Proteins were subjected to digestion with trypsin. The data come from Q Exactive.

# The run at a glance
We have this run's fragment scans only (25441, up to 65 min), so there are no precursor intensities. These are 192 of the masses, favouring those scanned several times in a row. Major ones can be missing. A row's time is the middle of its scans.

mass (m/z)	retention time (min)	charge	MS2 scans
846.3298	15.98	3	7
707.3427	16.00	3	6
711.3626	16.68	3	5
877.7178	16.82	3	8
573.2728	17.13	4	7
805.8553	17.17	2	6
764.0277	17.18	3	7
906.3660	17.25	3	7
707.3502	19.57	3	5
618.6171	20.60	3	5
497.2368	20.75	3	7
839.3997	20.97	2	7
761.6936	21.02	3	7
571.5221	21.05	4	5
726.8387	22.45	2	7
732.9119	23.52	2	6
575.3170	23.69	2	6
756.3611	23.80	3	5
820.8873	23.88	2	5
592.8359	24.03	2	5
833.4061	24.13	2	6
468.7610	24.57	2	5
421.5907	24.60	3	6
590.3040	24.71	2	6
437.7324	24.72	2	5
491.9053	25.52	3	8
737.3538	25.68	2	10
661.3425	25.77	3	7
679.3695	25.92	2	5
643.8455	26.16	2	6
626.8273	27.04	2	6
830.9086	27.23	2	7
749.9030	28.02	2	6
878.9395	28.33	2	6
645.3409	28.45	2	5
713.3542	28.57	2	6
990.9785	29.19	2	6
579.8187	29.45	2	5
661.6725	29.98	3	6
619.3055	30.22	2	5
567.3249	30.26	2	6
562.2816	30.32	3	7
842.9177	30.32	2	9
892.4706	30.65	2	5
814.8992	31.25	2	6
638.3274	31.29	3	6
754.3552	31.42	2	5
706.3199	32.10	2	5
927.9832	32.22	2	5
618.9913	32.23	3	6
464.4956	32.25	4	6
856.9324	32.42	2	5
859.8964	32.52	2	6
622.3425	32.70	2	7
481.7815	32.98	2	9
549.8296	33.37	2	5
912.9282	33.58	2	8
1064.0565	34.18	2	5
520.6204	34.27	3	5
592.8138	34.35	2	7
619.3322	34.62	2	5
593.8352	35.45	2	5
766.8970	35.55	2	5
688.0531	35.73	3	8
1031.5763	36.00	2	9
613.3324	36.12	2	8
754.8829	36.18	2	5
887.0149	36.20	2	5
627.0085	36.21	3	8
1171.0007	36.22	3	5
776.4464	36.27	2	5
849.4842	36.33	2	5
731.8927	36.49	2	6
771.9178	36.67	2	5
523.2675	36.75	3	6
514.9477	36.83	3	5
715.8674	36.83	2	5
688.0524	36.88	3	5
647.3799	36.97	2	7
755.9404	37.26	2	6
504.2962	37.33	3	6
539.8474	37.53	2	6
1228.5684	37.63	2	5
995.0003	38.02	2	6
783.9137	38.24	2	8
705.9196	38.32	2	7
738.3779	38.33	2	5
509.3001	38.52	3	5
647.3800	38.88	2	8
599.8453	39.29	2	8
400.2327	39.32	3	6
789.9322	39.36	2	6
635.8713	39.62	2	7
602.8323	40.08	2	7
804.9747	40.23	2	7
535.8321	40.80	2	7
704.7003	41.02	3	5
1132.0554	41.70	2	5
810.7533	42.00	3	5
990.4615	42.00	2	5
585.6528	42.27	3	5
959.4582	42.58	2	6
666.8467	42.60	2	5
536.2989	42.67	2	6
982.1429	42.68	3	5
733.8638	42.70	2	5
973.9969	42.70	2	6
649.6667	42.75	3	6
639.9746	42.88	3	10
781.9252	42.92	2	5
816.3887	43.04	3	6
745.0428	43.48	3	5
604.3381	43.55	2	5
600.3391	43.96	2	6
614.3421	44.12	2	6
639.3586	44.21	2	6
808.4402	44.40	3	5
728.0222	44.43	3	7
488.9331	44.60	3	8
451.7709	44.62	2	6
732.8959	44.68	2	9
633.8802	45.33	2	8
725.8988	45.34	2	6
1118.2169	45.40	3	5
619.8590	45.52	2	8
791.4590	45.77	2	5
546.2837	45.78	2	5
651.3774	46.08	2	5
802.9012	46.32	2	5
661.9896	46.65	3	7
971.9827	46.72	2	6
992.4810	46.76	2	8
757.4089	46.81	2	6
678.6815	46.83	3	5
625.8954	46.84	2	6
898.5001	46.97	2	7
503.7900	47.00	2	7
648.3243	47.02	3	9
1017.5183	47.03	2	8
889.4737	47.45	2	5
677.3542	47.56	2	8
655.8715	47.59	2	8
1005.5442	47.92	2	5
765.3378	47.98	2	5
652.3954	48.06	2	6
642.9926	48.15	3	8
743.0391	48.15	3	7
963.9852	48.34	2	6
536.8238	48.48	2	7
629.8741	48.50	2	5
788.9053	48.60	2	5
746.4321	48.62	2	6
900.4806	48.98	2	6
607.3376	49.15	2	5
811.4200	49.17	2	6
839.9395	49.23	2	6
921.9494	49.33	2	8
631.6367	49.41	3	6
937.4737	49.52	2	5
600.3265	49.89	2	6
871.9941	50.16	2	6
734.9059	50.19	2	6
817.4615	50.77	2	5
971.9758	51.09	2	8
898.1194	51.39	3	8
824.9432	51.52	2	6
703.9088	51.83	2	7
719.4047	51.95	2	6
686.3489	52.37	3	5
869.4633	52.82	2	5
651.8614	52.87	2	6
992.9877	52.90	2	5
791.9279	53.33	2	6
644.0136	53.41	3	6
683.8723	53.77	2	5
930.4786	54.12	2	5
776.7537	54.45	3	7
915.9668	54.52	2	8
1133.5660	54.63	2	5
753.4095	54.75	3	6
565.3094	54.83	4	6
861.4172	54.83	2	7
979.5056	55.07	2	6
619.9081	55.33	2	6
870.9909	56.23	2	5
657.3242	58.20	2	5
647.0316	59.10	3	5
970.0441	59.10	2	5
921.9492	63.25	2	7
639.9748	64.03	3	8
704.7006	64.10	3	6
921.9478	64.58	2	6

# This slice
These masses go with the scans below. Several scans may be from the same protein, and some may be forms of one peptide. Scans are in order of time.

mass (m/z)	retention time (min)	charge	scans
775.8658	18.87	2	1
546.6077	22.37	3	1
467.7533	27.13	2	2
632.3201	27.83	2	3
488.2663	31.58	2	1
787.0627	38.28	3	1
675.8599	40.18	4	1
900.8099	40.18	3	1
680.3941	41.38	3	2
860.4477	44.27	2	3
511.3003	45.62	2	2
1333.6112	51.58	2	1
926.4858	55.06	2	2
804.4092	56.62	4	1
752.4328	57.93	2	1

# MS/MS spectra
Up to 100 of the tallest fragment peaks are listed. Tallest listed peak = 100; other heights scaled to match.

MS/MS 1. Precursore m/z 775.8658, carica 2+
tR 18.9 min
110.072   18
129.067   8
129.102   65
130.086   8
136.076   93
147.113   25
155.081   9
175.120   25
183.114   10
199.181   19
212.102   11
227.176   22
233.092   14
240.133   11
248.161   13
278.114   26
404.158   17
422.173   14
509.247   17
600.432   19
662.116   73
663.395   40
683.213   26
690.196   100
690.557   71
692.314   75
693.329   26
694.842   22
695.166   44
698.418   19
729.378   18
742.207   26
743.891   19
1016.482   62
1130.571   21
Fragment ions: y1 = 147.113 | y2 = 248.161 | y7 = 729.378 | y10 = 1016.482 | b2 = 278.114 | b4 = 422.173 | b7 = 693.329 | y1-H2O = 129.102 | y1-NH3 = 130.086 | b4-H2O = 404.158 | imm H = 110.072 | imm Y = 136.076
Suggested sequence: YNGSISAEHGVGMTK
Chance of being right: 99%
Also possible: none close

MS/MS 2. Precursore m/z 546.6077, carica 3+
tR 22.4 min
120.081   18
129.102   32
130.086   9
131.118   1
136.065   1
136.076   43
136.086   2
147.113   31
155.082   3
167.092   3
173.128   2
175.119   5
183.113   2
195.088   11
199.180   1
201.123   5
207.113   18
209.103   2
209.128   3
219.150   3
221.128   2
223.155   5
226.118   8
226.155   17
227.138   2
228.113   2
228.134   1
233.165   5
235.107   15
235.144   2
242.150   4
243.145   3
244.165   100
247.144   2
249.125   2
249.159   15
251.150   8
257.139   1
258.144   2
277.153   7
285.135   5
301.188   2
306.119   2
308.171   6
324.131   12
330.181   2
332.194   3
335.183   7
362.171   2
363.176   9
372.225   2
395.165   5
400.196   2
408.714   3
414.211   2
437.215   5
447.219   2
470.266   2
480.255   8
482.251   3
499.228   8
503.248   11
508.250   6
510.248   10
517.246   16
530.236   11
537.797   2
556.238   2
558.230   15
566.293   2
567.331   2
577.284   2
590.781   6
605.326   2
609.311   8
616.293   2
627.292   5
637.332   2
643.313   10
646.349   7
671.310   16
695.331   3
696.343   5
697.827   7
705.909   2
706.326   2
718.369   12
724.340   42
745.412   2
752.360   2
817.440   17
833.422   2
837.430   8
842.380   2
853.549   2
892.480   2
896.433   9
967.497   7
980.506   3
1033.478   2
Fragment ions: y1 = 147.113 | y2 = 244.165 | y5 = 605.326 | y9 = 967.497 | b2 = 235.107 | b5 = 558.230 | b6 = 671.310 | b10 = 1033.478 | b10++ = 517.246 | b11++ = 590.781 | b13++ = 697.827 | y1-H2O = 129.102 | y1-NH3 = 130.086 | y2-H2O = 226.155 | y2-NH3 = 227.138 | a2 = 207.113 | a5 = 530.236 | internal PG = 155.082 | internal GH-CO = 167.092 | internal GH = 195.088 | internal AH = 209.103 | internal FV-CO = 219.150 | internal HI-CO = 223.155 | internal PGA = 226.118 | internal FV = 247.144 | internal HI = 251.150 | internal HF-CO = 257.139 | internal HF = 285.135 | internal EGH-H2O = 306.119 | internal GHI = 308.171 | internal EGH = 324.131 | internal FVD = 362.171 | internal PGAH = 363.176 | internal AEGH = 395.165 | internal EGHI = 437.215 | internal HFVD = 499.228 | internal PGAHF = 510.248 | internal PGAHFV = 609.311 | imm F = 120.081 | imm Y = 136.076
Suggested sequence: YAEGHIPGAHFVDPK
Chance of being right: 99%
Also possible: none close

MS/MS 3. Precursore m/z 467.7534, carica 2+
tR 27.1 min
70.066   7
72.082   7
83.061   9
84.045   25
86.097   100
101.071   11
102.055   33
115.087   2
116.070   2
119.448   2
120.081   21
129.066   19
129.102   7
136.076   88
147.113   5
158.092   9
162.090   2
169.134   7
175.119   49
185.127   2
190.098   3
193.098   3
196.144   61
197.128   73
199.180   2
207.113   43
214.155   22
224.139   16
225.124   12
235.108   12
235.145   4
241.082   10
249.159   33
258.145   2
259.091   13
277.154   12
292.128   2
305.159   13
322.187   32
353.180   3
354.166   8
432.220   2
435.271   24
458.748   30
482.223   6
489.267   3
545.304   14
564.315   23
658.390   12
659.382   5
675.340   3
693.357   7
Fragment ions: y1 = 175.119 | y2 = 322.187 | y3 = 435.271 | y4 = 564.315 | y5 = 693.357 | y1-NH3 = 158.092 | y2-NH3 = 305.159 | y5-H2O = 675.340 | b2-H2O = 224.139 | b2-NH3 = 225.124 | b3-H2O = 353.180 | b3-NH3 = 354.166 | b4-H2O = 482.223 | a1 = 101.071 | a2 = 214.155 | precursor-H2O++ = 458.748 | internal EE-H2O = 241.082 | internal EE = 259.091 | imm E-H2O = 84.045 | imm L/I = 86.097 | imm E = 102.055 | imm F = 120.081
Suggested sequence: QIEEIFR
Chance of being right: 99%
Also possible: none close

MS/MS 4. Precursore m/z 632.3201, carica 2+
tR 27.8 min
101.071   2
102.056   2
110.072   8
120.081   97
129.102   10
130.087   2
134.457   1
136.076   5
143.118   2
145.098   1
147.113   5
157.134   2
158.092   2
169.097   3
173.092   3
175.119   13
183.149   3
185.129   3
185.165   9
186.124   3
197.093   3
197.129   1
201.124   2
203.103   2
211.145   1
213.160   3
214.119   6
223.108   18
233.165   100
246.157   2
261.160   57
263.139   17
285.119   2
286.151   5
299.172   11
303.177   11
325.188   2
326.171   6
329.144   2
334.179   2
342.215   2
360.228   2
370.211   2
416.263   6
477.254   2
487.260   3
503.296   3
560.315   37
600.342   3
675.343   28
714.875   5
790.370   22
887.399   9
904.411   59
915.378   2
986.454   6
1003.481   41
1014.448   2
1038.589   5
Fragment ions: y1 = 175.119 | y2 = 246.157 | y3 = 303.177 | y4 = 416.263 | y5 = 503.296 | y6 = 560.315 | y7 = 675.343 | y8 = 790.370 | y9 = 904.411 | y10 = 1003.481 | b2 = 261.160 | b3 = 360.228 | y1-NH3 = 158.092 | y3-NH3 = 286.151 | y10-NH3 = 986.454 | b3-H2O = 342.215 | a2 = 233.165 | internal LV-CO = 185.165 | internal VN-CO = 186.124 | internal SL = 201.124 | internal LV = 213.160 | internal VN = 214.119 | internal VND = 329.144 | imm F = 120.081
Suggested sequence: FLVNDDGSLGAR
Chance of being right: 99%
Also possible: none close

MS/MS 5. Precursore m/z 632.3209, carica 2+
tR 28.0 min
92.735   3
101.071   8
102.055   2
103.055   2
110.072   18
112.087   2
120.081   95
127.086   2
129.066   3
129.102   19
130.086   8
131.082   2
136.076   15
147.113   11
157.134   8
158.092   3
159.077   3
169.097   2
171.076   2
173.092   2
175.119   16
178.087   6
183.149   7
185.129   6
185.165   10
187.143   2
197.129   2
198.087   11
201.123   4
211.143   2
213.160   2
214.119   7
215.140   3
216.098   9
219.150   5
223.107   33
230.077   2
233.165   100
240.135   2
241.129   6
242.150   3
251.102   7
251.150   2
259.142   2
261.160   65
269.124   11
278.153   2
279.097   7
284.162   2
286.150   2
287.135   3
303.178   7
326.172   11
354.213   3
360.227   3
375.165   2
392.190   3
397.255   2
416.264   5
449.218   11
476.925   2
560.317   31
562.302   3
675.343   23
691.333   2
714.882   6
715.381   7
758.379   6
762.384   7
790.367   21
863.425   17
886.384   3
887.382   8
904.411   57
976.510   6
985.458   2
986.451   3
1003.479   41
Same precursor as scan 4 and at about the same time. Recurring here: scan 4's y1, y3, y4, y6, y7, y8, y9 and y10.
Fragment ions: y1 = 175.119 | y3 = 303.178 | y4 = 416.264 | y6 = 560.317 | y7 = 675.343 | y8 = 790.367 | y9 = 904.411 | y10 = 1003.479 | b2 = 261.160 | b3 = 360.227 | y1-NH3 = 158.092 | y3-NH3 = 286.150 | y9-NH3 = 887.382 | y10-H2O = 985.458 | y10-NH3 = 986.451 | a2 = 233.165 | internal LV-CO = 185.165 | internal SL = 201.123 | internal LV = 213.160 | internal VN = 214.119 | internal ND = 230.077 | internal LGA = 242.150 | imm R-NH3 = 112.087 | imm F = 120.081
Suggested sequence: FLVNDDGSLGAR
Chance of being right: 99%
Also possible: none close
Probable co-eluting peptide: AGSALTAEIGNMK/2 at m/z 631.82, with b2 = 129.066 | y1 = 147.113 | b3 = 216.098 | y2 = 278.153 | b4 = 287.135 | y4 = 449.218 | y5 = 562.302 | y7 = 762.384 | y8 = 863.425 | y9 = 976.510

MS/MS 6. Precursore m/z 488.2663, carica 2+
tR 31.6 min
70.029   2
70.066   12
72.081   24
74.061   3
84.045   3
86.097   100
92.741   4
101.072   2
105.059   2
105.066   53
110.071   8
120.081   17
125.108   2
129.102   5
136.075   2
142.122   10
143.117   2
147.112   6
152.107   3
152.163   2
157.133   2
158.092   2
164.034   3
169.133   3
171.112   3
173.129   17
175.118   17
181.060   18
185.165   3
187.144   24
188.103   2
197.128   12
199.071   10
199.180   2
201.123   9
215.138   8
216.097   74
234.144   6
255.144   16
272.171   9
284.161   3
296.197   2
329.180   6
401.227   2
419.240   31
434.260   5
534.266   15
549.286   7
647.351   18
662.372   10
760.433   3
Fragment ions: y1 = 175.118 | y2 = 272.171 | y3 = 419.240 | y4 = 534.266 | y5 = 647.351 | y6 = 760.433 | b2 = 216.097 | b3 = 329.180 | y1-NH3 = 158.092 | y2-NH3 = 255.144 | y3-H2O = 401.227 | b2-NH3 = 199.071 | a2 = 188.103 | imm P = 70.066 | imm Q-NH3 = 84.045 | imm L/I = 86.097 | imm Q = 101.072 | imm F = 120.081
Suggested sequence: SQILDFPR
Chance of being right: 99%
Also possible: none close

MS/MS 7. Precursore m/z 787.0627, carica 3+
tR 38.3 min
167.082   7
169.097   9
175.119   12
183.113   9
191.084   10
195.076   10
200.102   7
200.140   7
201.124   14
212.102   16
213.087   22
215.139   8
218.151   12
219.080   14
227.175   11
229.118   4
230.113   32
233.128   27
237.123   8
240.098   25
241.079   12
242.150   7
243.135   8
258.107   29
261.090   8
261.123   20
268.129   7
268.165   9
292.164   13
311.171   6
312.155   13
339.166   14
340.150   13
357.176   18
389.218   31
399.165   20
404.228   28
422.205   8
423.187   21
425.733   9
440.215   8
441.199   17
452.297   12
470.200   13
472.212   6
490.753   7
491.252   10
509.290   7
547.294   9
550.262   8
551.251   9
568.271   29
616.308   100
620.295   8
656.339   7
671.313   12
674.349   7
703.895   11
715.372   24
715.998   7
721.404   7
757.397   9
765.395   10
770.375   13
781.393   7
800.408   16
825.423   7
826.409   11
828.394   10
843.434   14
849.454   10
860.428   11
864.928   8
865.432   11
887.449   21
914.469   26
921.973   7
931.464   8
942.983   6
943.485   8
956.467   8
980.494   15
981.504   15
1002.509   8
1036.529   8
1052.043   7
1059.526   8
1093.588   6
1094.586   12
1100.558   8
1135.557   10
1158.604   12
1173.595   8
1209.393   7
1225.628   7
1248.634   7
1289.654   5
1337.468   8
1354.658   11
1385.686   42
Fragment ions: y2 = 218.151 | y3 = 404.228 | y5 = 616.308 | y6 = 715.372 | y7 = 843.434 | y8 = 914.469 | y9 = 1100.558 | y12 = 1385.686 | y13++ = 757.397 | y15++ = 887.449 | b2 = 258.107 | b3 = 357.176 | y2-H2O = 200.140 | y2-NH3 = 201.124 | y7-H2O = 825.423 | y7-NH3 = 826.409 | b2-H2O = 240.098 | b2-NH3 = 241.079 | b3-H2O = 339.166 | b3-NH3 = 340.150 | b4-H2O = 440.215 | b4-NH3 = 441.199 | b5-H2O = 568.271 | b7-H2O = 828.394 | b8-H2O = 956.467 | a2 = 230.113 | precursor-NH3+++ = 781.393 | internal AQ = 200.102 | internal PD = 213.087 | internal EV = 229.118 | internal PY-CO = 233.128 | internal PY = 261.123 | internal YK = 292.164 | internal VPD = 312.155 | internal PYK = 389.218 | internal PDW = 399.165 | internal PDWA = 470.200 | internal PSTWAQ = 671.313 | internal PYKPST = 674.349
Suggested sequence: QEVTQPYKPSTWAQVPDWAK
Chance of being right: 99%
Also possible: none close

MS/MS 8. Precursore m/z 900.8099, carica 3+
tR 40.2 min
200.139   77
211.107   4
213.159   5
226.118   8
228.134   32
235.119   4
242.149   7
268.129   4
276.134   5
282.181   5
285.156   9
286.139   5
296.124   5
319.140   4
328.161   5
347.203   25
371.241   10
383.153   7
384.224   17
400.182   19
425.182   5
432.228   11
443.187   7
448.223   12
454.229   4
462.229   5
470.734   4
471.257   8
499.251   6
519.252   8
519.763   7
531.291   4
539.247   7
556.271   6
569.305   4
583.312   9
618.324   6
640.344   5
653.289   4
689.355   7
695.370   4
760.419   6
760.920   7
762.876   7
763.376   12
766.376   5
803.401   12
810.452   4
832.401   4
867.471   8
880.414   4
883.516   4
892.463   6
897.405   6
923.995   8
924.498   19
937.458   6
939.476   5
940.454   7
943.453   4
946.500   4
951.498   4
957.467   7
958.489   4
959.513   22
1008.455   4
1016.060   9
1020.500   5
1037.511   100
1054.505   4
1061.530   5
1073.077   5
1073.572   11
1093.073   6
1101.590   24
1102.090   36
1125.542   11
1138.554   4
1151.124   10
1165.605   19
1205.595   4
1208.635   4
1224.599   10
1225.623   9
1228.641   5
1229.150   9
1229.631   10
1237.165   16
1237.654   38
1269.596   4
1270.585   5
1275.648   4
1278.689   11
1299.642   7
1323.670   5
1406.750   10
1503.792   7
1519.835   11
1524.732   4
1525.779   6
Fragment ions: y3 = 347.203 | y4 = 462.229 | y6 = 618.324 | y7 = 689.355 | y8 = 803.401 | y9 = 940.454 | y9++ = 470.734 | y10 = 1037.511 | y11 = 1165.605 | y11++ = 583.312 | y12 = 1278.689 | y13 = 1406.750 | y14 = 1519.835 | y14++ = 760.419 | y17++ = 923.995 | y18++ = 959.513 | y19++ = 1016.060 | y20++ = 1073.077 | y21++ = 1101.590 | y22++ = 1151.124 | y23++ = 1208.635 | b2 = 228.134 | b3 = 285.156 | b4 = 400.182 | b5 = 499.251 | b6 = 556.271 | y13-NH3++ = 695.370 | y21-NH3++ = 1093.073 | y24-NH3++ = 1228.641 | b2-NH3 = 211.107 | b3-NH3 = 268.129 | b4-NH3 = 383.153 | b6-NH3 = 539.247 | b7-NH3 = 653.289 | b8-NH3 = 766.376 | a2 = 200.139 | a5 = 471.257 | internal VL = 213.159 | internal PH = 235.119 | internal LQ = 242.149 | internal IGD = 286.139 | internal NNV = 328.161 | internal VGNL = 384.224 | y14++ isotope = 760.920 | y20++ isotope = 1073.572 | y21++ isotope = 1102.090 | y24-NH3++ isotope = 1229.150
Suggested sequence: NIGDVGNLANNVLQLKPHNAGVDTAR
Chance of being right: 99%
Also possible: none close
Probable co-eluting peptide: QFTTVVADTGDFSTLAK/2 at m/z 900.95, with b2 = 276.134 | y9 = 939.476 | b10 = 1020.500 | y10 = 1054.505 | y11 = 1125.542 | y13 = 1323.670 | y15 = 1525.779

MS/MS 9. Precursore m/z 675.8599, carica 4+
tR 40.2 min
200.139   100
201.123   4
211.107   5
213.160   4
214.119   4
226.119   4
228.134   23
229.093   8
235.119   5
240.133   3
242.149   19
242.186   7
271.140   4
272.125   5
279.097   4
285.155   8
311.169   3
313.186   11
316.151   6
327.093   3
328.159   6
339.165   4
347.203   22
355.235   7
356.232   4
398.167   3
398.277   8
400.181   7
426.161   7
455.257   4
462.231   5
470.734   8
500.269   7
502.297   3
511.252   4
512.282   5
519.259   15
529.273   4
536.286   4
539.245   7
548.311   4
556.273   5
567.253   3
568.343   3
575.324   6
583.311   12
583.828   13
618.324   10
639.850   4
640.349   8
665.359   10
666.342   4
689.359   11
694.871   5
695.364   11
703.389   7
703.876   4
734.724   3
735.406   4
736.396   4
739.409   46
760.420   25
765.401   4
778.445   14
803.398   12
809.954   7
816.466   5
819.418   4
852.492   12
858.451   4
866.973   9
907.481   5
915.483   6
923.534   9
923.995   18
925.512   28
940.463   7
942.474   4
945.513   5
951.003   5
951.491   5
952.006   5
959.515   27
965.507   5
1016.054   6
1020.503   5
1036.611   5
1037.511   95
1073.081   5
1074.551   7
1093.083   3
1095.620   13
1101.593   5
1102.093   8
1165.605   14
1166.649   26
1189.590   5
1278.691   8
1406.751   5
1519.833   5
Same neutral mass as scan 8, in a different charge state and at about the same time. Recurring here: that scan's y13, y14, y14++, y17++, y18++, y19++, y20++ and y21++.
Fragment ions: y3 = 347.203 | y4 = 462.231 | y6 = 618.324 | y7 = 689.359 | y8 = 803.398 | y9 = 940.463 | y9++ = 470.734 | y10 = 1037.511 | y10++ = 519.259 | y11 = 1165.605 | y11++ = 583.311 | y12 = 1278.691 | y12++ = 639.850 | y13 = 1406.751 | y13++ = 703.876 | y14 = 1519.833 | y14++ = 760.420 | y15++ = 809.954 | y16++ = 866.973 | y17++ = 923.995 | y18++ = 959.515 | y19++ = 1016.054 | y20++ = 1073.081 | y21++ = 1101.593 | y21+++ = 734.724 | b2 = 228.134 | b3 = 285.155 | b4 = 400.181 | b6 = 556.273 | y13-H2O++ = 694.871 | y13-NH3++ = 695.364 | y16-NH3++ = 858.451 | y17-NH3++ = 915.483 | y18-NH3++ = 951.003 | y21-NH3++ = 1093.083 | b2-NH3 = 211.107 | b6-NH3 = 539.245 | a2 = 200.139 | internal VL = 213.160 | internal NV = 214.119 | internal NN = 229.093 | internal PH = 235.119 | internal LQ = 242.149 | internal LK = 242.186 | internal VGN = 271.140 | internal GDV = 272.125 | internal VDT = 316.151 | internal NNV = 328.159 | internal LQL = 355.235 | y21++ isotope = 1102.093
Suggested sequence: NIGDVGNLANNVLQLKPHNAGVDTAR
Chance of being right: 99%
Also possible: none close

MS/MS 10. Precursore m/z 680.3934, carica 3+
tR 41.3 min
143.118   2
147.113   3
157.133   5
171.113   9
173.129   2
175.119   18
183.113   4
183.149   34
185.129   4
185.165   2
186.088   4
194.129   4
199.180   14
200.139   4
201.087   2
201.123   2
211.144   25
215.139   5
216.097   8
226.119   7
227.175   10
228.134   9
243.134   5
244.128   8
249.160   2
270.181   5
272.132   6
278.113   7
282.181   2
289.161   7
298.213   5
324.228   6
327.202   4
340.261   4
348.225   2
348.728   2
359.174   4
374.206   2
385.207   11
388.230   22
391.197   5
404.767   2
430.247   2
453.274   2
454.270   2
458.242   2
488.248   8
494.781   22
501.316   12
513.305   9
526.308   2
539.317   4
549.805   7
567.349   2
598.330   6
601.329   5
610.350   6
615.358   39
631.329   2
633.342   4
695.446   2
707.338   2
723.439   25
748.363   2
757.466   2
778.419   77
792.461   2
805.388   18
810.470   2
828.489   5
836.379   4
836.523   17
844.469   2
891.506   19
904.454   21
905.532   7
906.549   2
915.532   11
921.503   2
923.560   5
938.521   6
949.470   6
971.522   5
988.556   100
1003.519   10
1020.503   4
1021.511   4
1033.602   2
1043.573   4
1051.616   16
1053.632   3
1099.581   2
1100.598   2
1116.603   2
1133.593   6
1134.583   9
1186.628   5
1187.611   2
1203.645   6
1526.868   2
Fragment ions: none
Suggested sequence: unidentified

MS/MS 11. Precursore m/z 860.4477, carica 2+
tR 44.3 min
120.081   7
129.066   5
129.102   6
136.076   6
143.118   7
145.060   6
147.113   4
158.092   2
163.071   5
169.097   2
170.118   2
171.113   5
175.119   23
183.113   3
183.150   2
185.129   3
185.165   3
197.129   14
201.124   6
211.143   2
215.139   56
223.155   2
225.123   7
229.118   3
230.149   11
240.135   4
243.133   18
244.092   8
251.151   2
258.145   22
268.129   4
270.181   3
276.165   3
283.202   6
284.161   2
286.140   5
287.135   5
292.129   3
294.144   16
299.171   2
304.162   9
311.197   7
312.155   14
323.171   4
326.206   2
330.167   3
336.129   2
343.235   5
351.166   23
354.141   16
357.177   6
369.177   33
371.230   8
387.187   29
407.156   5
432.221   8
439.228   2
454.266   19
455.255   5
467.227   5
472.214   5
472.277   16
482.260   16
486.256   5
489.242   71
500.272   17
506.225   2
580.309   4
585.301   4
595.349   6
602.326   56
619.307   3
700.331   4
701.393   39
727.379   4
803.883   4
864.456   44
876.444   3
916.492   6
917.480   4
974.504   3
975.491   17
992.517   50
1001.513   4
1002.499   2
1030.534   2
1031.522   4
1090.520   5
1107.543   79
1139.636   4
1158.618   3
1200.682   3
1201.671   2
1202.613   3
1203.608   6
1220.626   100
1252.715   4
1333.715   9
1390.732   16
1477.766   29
Fragment ions: y1 = 175.119 | y2 = 304.162 | y3 = 432.221 | y4 = 489.242 | y5 = 602.326 | y6 = 701.393 | y7 = 864.456 | y8 = 992.517 | y9 = 1107.543 | y10 = 1220.626 | y11 = 1333.715 | y12 = 1390.732 | y13 = 1477.766 | b2 = 243.133 | b3 = 330.167 | b4 = 387.187 | b5 = 500.272 | y1-NH3 = 158.092 | y2-NH3 = 287.135 | y4-NH3 = 472.214 | y5-NH3 = 585.301 | y8-H2O = 974.504 | y8-NH3 = 975.491 | y9-NH3 = 1090.520 | y10-H2O = 1202.613 | y10-NH3 = 1203.608 | b2-H2O = 225.123 | b3-H2O = 312.155 | b4-H2O = 369.177 | b5-H2O = 482.260 | b6-H2O = 595.349 | a2 = 215.139 | a5 = 472.277 | internal GI-CO = 143.118 | internal SG = 145.060 | internal GI = 171.113 | internal IS-H2O = 183.113 | internal IS = 201.124 | internal LD = 229.118 | internal ISG-H2O = 240.135 | internal DQ = 244.092 | internal ISG = 258.145 | internal VIG = 270.181 | internal QY = 292.129 | internal IGQ = 299.171 | internal LDQ = 357.177 | internal ISGI = 371.230 | internal DQY = 407.156 | internal DQYV = 506.225 | imm Y = 136.076
Suggested sequence: EISGILDQYVIGQER
Chance of being right: 99%
Also possible: none close

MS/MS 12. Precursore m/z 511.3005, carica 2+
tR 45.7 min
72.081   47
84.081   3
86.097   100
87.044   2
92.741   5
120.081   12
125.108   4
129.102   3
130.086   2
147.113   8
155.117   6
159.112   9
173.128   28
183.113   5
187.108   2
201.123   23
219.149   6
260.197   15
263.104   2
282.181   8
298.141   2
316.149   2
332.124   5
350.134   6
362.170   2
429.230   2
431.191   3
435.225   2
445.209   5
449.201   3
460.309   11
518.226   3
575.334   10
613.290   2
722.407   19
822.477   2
Fragment ions: y1 = 147.113 | y2 = 260.197 | y4 = 460.309 | y5 = 575.334 | y6 = 722.407 | b2 = 201.123 | y1-H2O = 129.102 | y1-NH3 = 130.086 | b2-H2O = 183.113 | b3-H2O = 282.181 | a2 = 173.128 | internal SV-CO = 159.112 | internal SV = 187.108 | internal FD = 263.104 | internal DSI-H2O = 298.141 | internal DSI = 316.149 | internal FDS-H2O = 332.124 | internal FDS = 350.134 | internal VFD = 362.170 | internal SVFD = 449.201 | imm V = 72.081 | imm K-NH3 = 84.081 | imm L/I = 86.097 | imm F = 120.081
Suggested sequence: LSVFDSILK
Chance of being right: 99%
Also possible: none close

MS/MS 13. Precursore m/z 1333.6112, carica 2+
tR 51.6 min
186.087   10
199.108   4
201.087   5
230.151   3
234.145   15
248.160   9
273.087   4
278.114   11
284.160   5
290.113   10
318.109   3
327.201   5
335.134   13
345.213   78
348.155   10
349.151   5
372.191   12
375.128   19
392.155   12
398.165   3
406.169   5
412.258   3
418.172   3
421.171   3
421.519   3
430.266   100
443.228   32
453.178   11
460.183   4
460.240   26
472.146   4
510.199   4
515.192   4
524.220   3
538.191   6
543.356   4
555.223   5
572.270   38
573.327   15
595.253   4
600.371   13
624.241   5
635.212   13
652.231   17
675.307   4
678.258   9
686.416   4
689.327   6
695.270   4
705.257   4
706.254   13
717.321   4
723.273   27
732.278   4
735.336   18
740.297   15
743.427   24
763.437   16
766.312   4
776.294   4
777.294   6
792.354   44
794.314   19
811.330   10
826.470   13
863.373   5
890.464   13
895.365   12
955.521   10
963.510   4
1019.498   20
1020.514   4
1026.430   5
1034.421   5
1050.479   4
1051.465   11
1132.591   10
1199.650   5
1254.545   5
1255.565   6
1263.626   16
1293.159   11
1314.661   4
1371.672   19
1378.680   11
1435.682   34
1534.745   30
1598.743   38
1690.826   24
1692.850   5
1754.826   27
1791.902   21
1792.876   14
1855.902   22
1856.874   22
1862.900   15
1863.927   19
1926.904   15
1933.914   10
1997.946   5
Fragment ions: y2 = 248.160 | y3 = 345.213 | y4 = 460.240 | y5 = 573.327 | y6 = 686.416 | y7 = 743.427 | y8 = 890.464 | y9 = 1019.498 | y10 = 1132.591 | y11 = 1263.626 | y12 = 1378.680 | y13 = 1435.682 | y14 = 1598.743 | y16 = 1754.826 | y17 = 1855.902 | y18 = 1926.904 | y19 = 1997.946 | b3 = 335.134 | b4 = 392.155 | b5 = 555.223 | b7 = 740.297 | b8 = 811.330 | y2-H2O = 230.151 | y3-H2O = 327.201 | y8-CH4SO = 826.470 | y12-CH4SO = 1314.661 | y13-CH4SO = 1371.672 | y14-CH4SO = 1534.745 | y16-CH4SO = 1690.826 | b3-NH3 = 318.109 | b4-NH3 = 375.128 | b5-NH3 = 538.191 | b6-NH3 = 652.231 | b7-NH3 = 723.273 | b8-NH3 = 794.314 | b9-NH3 = 895.365 | b11-H2O = 1050.479 | b11-NH3 = 1051.465 | internal NA = 186.087 | internal PT = 199.108 | internal NY = 278.114 | internal YNA = 349.151 | internal GYNA = 406.169
Suggested sequence: GNYGYNAATGVYGDMIEM[Oxidation]GILDPTK
Chance of being right: 98%
Also possible: none close

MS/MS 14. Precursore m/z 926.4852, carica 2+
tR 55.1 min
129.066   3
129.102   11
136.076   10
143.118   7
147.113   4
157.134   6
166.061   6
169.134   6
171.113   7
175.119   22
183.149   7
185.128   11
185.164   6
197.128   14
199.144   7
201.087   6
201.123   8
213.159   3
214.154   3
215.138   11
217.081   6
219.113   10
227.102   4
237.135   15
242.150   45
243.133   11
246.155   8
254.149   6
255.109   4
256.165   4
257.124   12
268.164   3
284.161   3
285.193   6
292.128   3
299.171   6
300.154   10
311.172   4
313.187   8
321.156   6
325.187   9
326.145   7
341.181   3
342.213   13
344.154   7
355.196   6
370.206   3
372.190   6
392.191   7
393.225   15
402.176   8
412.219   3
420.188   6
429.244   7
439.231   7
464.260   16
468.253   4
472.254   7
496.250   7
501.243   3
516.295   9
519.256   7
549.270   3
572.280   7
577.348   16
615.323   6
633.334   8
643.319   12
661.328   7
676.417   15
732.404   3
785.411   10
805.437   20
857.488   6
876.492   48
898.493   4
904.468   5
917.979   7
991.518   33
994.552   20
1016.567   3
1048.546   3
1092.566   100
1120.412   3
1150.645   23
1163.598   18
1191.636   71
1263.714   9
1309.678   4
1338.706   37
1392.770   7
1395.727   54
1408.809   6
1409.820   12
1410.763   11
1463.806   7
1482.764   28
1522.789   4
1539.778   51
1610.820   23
Fragment ions: y1 = 175.119 | y2 = 246.155 | y3 = 393.225 | y4 = 464.260 | y5 = 577.348 | y6 = 676.417 | y8 = 876.492 | y9 = 991.518 | y10 = 1092.566 | y11 = 1191.636 | y12 = 1338.706 | y13 = 1395.727 | y14 = 1482.764 | y15 = 1539.778 | y16 = 1610.820 | b2 = 129.066 | b3 = 242.150 | b4 = 313.187 | b5 = 370.206 | b8 = 661.328 | b6-H2O = 439.231 | b7-H2O = 496.250 | b8-H2O = 643.319 | a3 = 214.154 | a4 = 285.193 | a5 = 342.213 | a8 = 633.334 | precursor-NH3++ = 917.979 | internal GL-CO = 143.118 | internal LA-CO = 157.134 | internal GL = 171.113 | internal LA = 185.128 | internal VL-CO = 185.164 | internal AQ[Deamidated] = 201.087 | internal VT = 201.123 | internal VL = 213.159 | internal TD = 217.081 | internal AF = 219.113 | internal SGF = 292.128 | internal GLAG = 299.171 | internal AQ[Deamidated]V = 300.154
Suggested sequence: AGLAGSGFVTDAQ[Deamidated]VLAFAR
Chance of being right: 98%
Also possible: none close

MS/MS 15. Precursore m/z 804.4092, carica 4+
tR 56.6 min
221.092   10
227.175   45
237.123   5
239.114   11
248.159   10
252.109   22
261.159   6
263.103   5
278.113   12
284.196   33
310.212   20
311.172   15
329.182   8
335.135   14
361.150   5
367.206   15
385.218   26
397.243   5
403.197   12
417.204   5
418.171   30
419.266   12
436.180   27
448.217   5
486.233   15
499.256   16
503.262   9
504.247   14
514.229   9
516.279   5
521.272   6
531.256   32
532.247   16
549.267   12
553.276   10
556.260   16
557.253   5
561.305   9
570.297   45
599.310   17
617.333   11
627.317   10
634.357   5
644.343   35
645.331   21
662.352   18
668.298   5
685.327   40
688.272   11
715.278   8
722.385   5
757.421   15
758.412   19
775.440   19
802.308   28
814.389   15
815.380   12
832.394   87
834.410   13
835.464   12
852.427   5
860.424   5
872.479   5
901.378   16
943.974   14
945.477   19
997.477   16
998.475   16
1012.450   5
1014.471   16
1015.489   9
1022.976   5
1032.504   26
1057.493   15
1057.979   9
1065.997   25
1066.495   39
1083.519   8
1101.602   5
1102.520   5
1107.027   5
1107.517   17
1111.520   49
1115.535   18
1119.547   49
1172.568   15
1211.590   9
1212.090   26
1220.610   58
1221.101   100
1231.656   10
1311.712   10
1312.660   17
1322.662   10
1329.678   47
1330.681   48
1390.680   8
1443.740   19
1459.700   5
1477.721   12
Fragment ions: y2 = 248.159 | y3 = 385.218 | y4 = 499.256 | y5 = 570.297 | y6 = 685.327 | y7 = 832.394 | y8 = 945.477 | y9 = 1032.504 | y10 = 1119.547 | y12 = 1329.678 | y13 = 1443.740 | y19++ = 1065.997 | y20++ = 1115.535 | y22++ = 1220.610 | b2 = 227.175 | b3 = 284.196 | b5 = 561.305 | b6 = 662.352 | b7 = 775.440 | b8 = 872.479 | y3-H2O = 367.206 | y5-NH3 = 553.276 | y6-NH3 = 668.298 | y7-H2O = 814.389 | y7-NH3 = 815.380 | y9-NH3 = 1015.489 | y10-NH3 = 1102.520 | y12-NH3 = 1312.660 | y19-NH3++ = 1057.493 | y20-NH3++ = 1107.027 | y22-H2O++ = 1211.590 | y22-NH3++ = 1212.090 | b6-H2O = 644.343 | b6-NH3 = 645.331 | b7-H2O = 757.421 | b7-NH3 = 758.412 | a6 = 634.357 | internal GY = 221.092 | internal HT = 239.114 | internal NH = 252.109 | internal IF = 261.159 | internal DF = 263.103 | internal YN = 278.113 | internal PLV = 310.212 | internal NTL-H2O = 311.172 | internal NTL = 329.182 | internal GYN = 335.135 | internal PLVS = 397.243 | internal GYNT = 436.180 | internal LGYN = 448.217 | y19++ isotope = 1066.495 | y22++ isotope = 1221.101 | y12 isotope = 1330.681
Suggested sequence: ILGYNTLPLVSSDFNHNPLSSIFDANHTK
Chance of being right: 99%
Also possible: none close

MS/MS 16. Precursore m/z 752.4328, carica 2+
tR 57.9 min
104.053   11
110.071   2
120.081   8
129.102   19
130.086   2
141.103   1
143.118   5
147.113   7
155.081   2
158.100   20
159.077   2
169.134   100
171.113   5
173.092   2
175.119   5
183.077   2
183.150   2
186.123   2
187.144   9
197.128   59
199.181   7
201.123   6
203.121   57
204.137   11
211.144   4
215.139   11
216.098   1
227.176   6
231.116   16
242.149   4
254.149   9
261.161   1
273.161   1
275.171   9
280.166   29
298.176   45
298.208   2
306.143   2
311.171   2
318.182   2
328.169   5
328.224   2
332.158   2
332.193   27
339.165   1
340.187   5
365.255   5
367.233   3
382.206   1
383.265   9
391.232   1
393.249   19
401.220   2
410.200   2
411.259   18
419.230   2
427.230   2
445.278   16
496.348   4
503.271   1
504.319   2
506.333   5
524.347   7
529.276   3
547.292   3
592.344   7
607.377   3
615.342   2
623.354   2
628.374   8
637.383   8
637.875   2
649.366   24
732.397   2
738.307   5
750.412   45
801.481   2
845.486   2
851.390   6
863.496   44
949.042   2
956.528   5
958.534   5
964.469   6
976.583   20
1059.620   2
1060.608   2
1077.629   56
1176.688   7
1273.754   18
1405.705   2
Fragment ions: y1 = 147.113 | y2 = 204.137 | y3 = 275.171 | y4 = 332.193 | y5 = 445.278 | y6 = 592.344 | y7 = 649.366 | y8 = 750.412 | y9 = 863.496 | y10 = 976.583 | y11 = 1077.629 | y12 = 1176.688 | y13 = 1273.754 | y13++ = 637.383 | b2 = 231.116 | b3 = 328.169 | y1-H2O = 129.102 | y1-NH3 = 130.086 | y2-H2O = 186.123 | y8-H2O = 732.397 | y9-H2O = 845.486 | y11-H2O = 1059.620 | y11-NH3 = 1060.608 | y13-H2O++ = 628.374 | b6-H2O = 623.354 | a2 = 203.121 | internal LG-CO = 143.118 | internal TG = 159.077 | internal VP-CO = 169.134 | internal LG = 171.113 | internal TI-CO = 187.144 | internal VP = 197.128 | internal IL-CO = 199.181 | internal VT = 201.123 | internal TI = 215.139 | internal IL = 227.176 | internal LGA = 242.149 | internal FL = 261.161 | internal PVT-H2O = 280.166 | internal PVT = 298.176 | internal TGF = 306.143 | internal GFL = 318.182 | internal TIL = 328.224 | internal PVTI = 411.259 | internal LTGF = 419.230 | internal PVTIL = 524.347 | imm M = 104.053 | imm F = 120.081
Suggested sequence: MVPVTILTGFLGAGK
Chance of being right: 99%
Also possible: none close

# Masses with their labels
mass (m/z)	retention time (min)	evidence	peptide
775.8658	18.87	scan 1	YNGSISAEHGVGMTK
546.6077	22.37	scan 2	YAEGHIPGAHFVDPK
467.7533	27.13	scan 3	QIEEIFR
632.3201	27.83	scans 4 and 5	FLVNDDGSLGAR
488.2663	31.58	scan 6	SQILDFPR
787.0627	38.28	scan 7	QEVTQPYKPSTWAQVPDWAK
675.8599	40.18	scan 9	NIGDVGNLANNVLQLKPHNAGVDTAR
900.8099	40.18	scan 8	NIGDVGNLANNVLQLKPHNAGVDTAR
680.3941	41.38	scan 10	unknown
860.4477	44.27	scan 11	EISGILDQYVIGQER
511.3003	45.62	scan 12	LSVFDSILK
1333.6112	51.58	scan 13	GNYGYNAATGVYGDMIEM[Oxidation]GILDPTK
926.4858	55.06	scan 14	AGLAGSGFVTDAQ[Deamidated]VLAFAR
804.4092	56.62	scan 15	ILGYNTLPLVSSDFNHNPLSSIFDANHTK
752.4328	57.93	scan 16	MVPVTILTGFLGAGK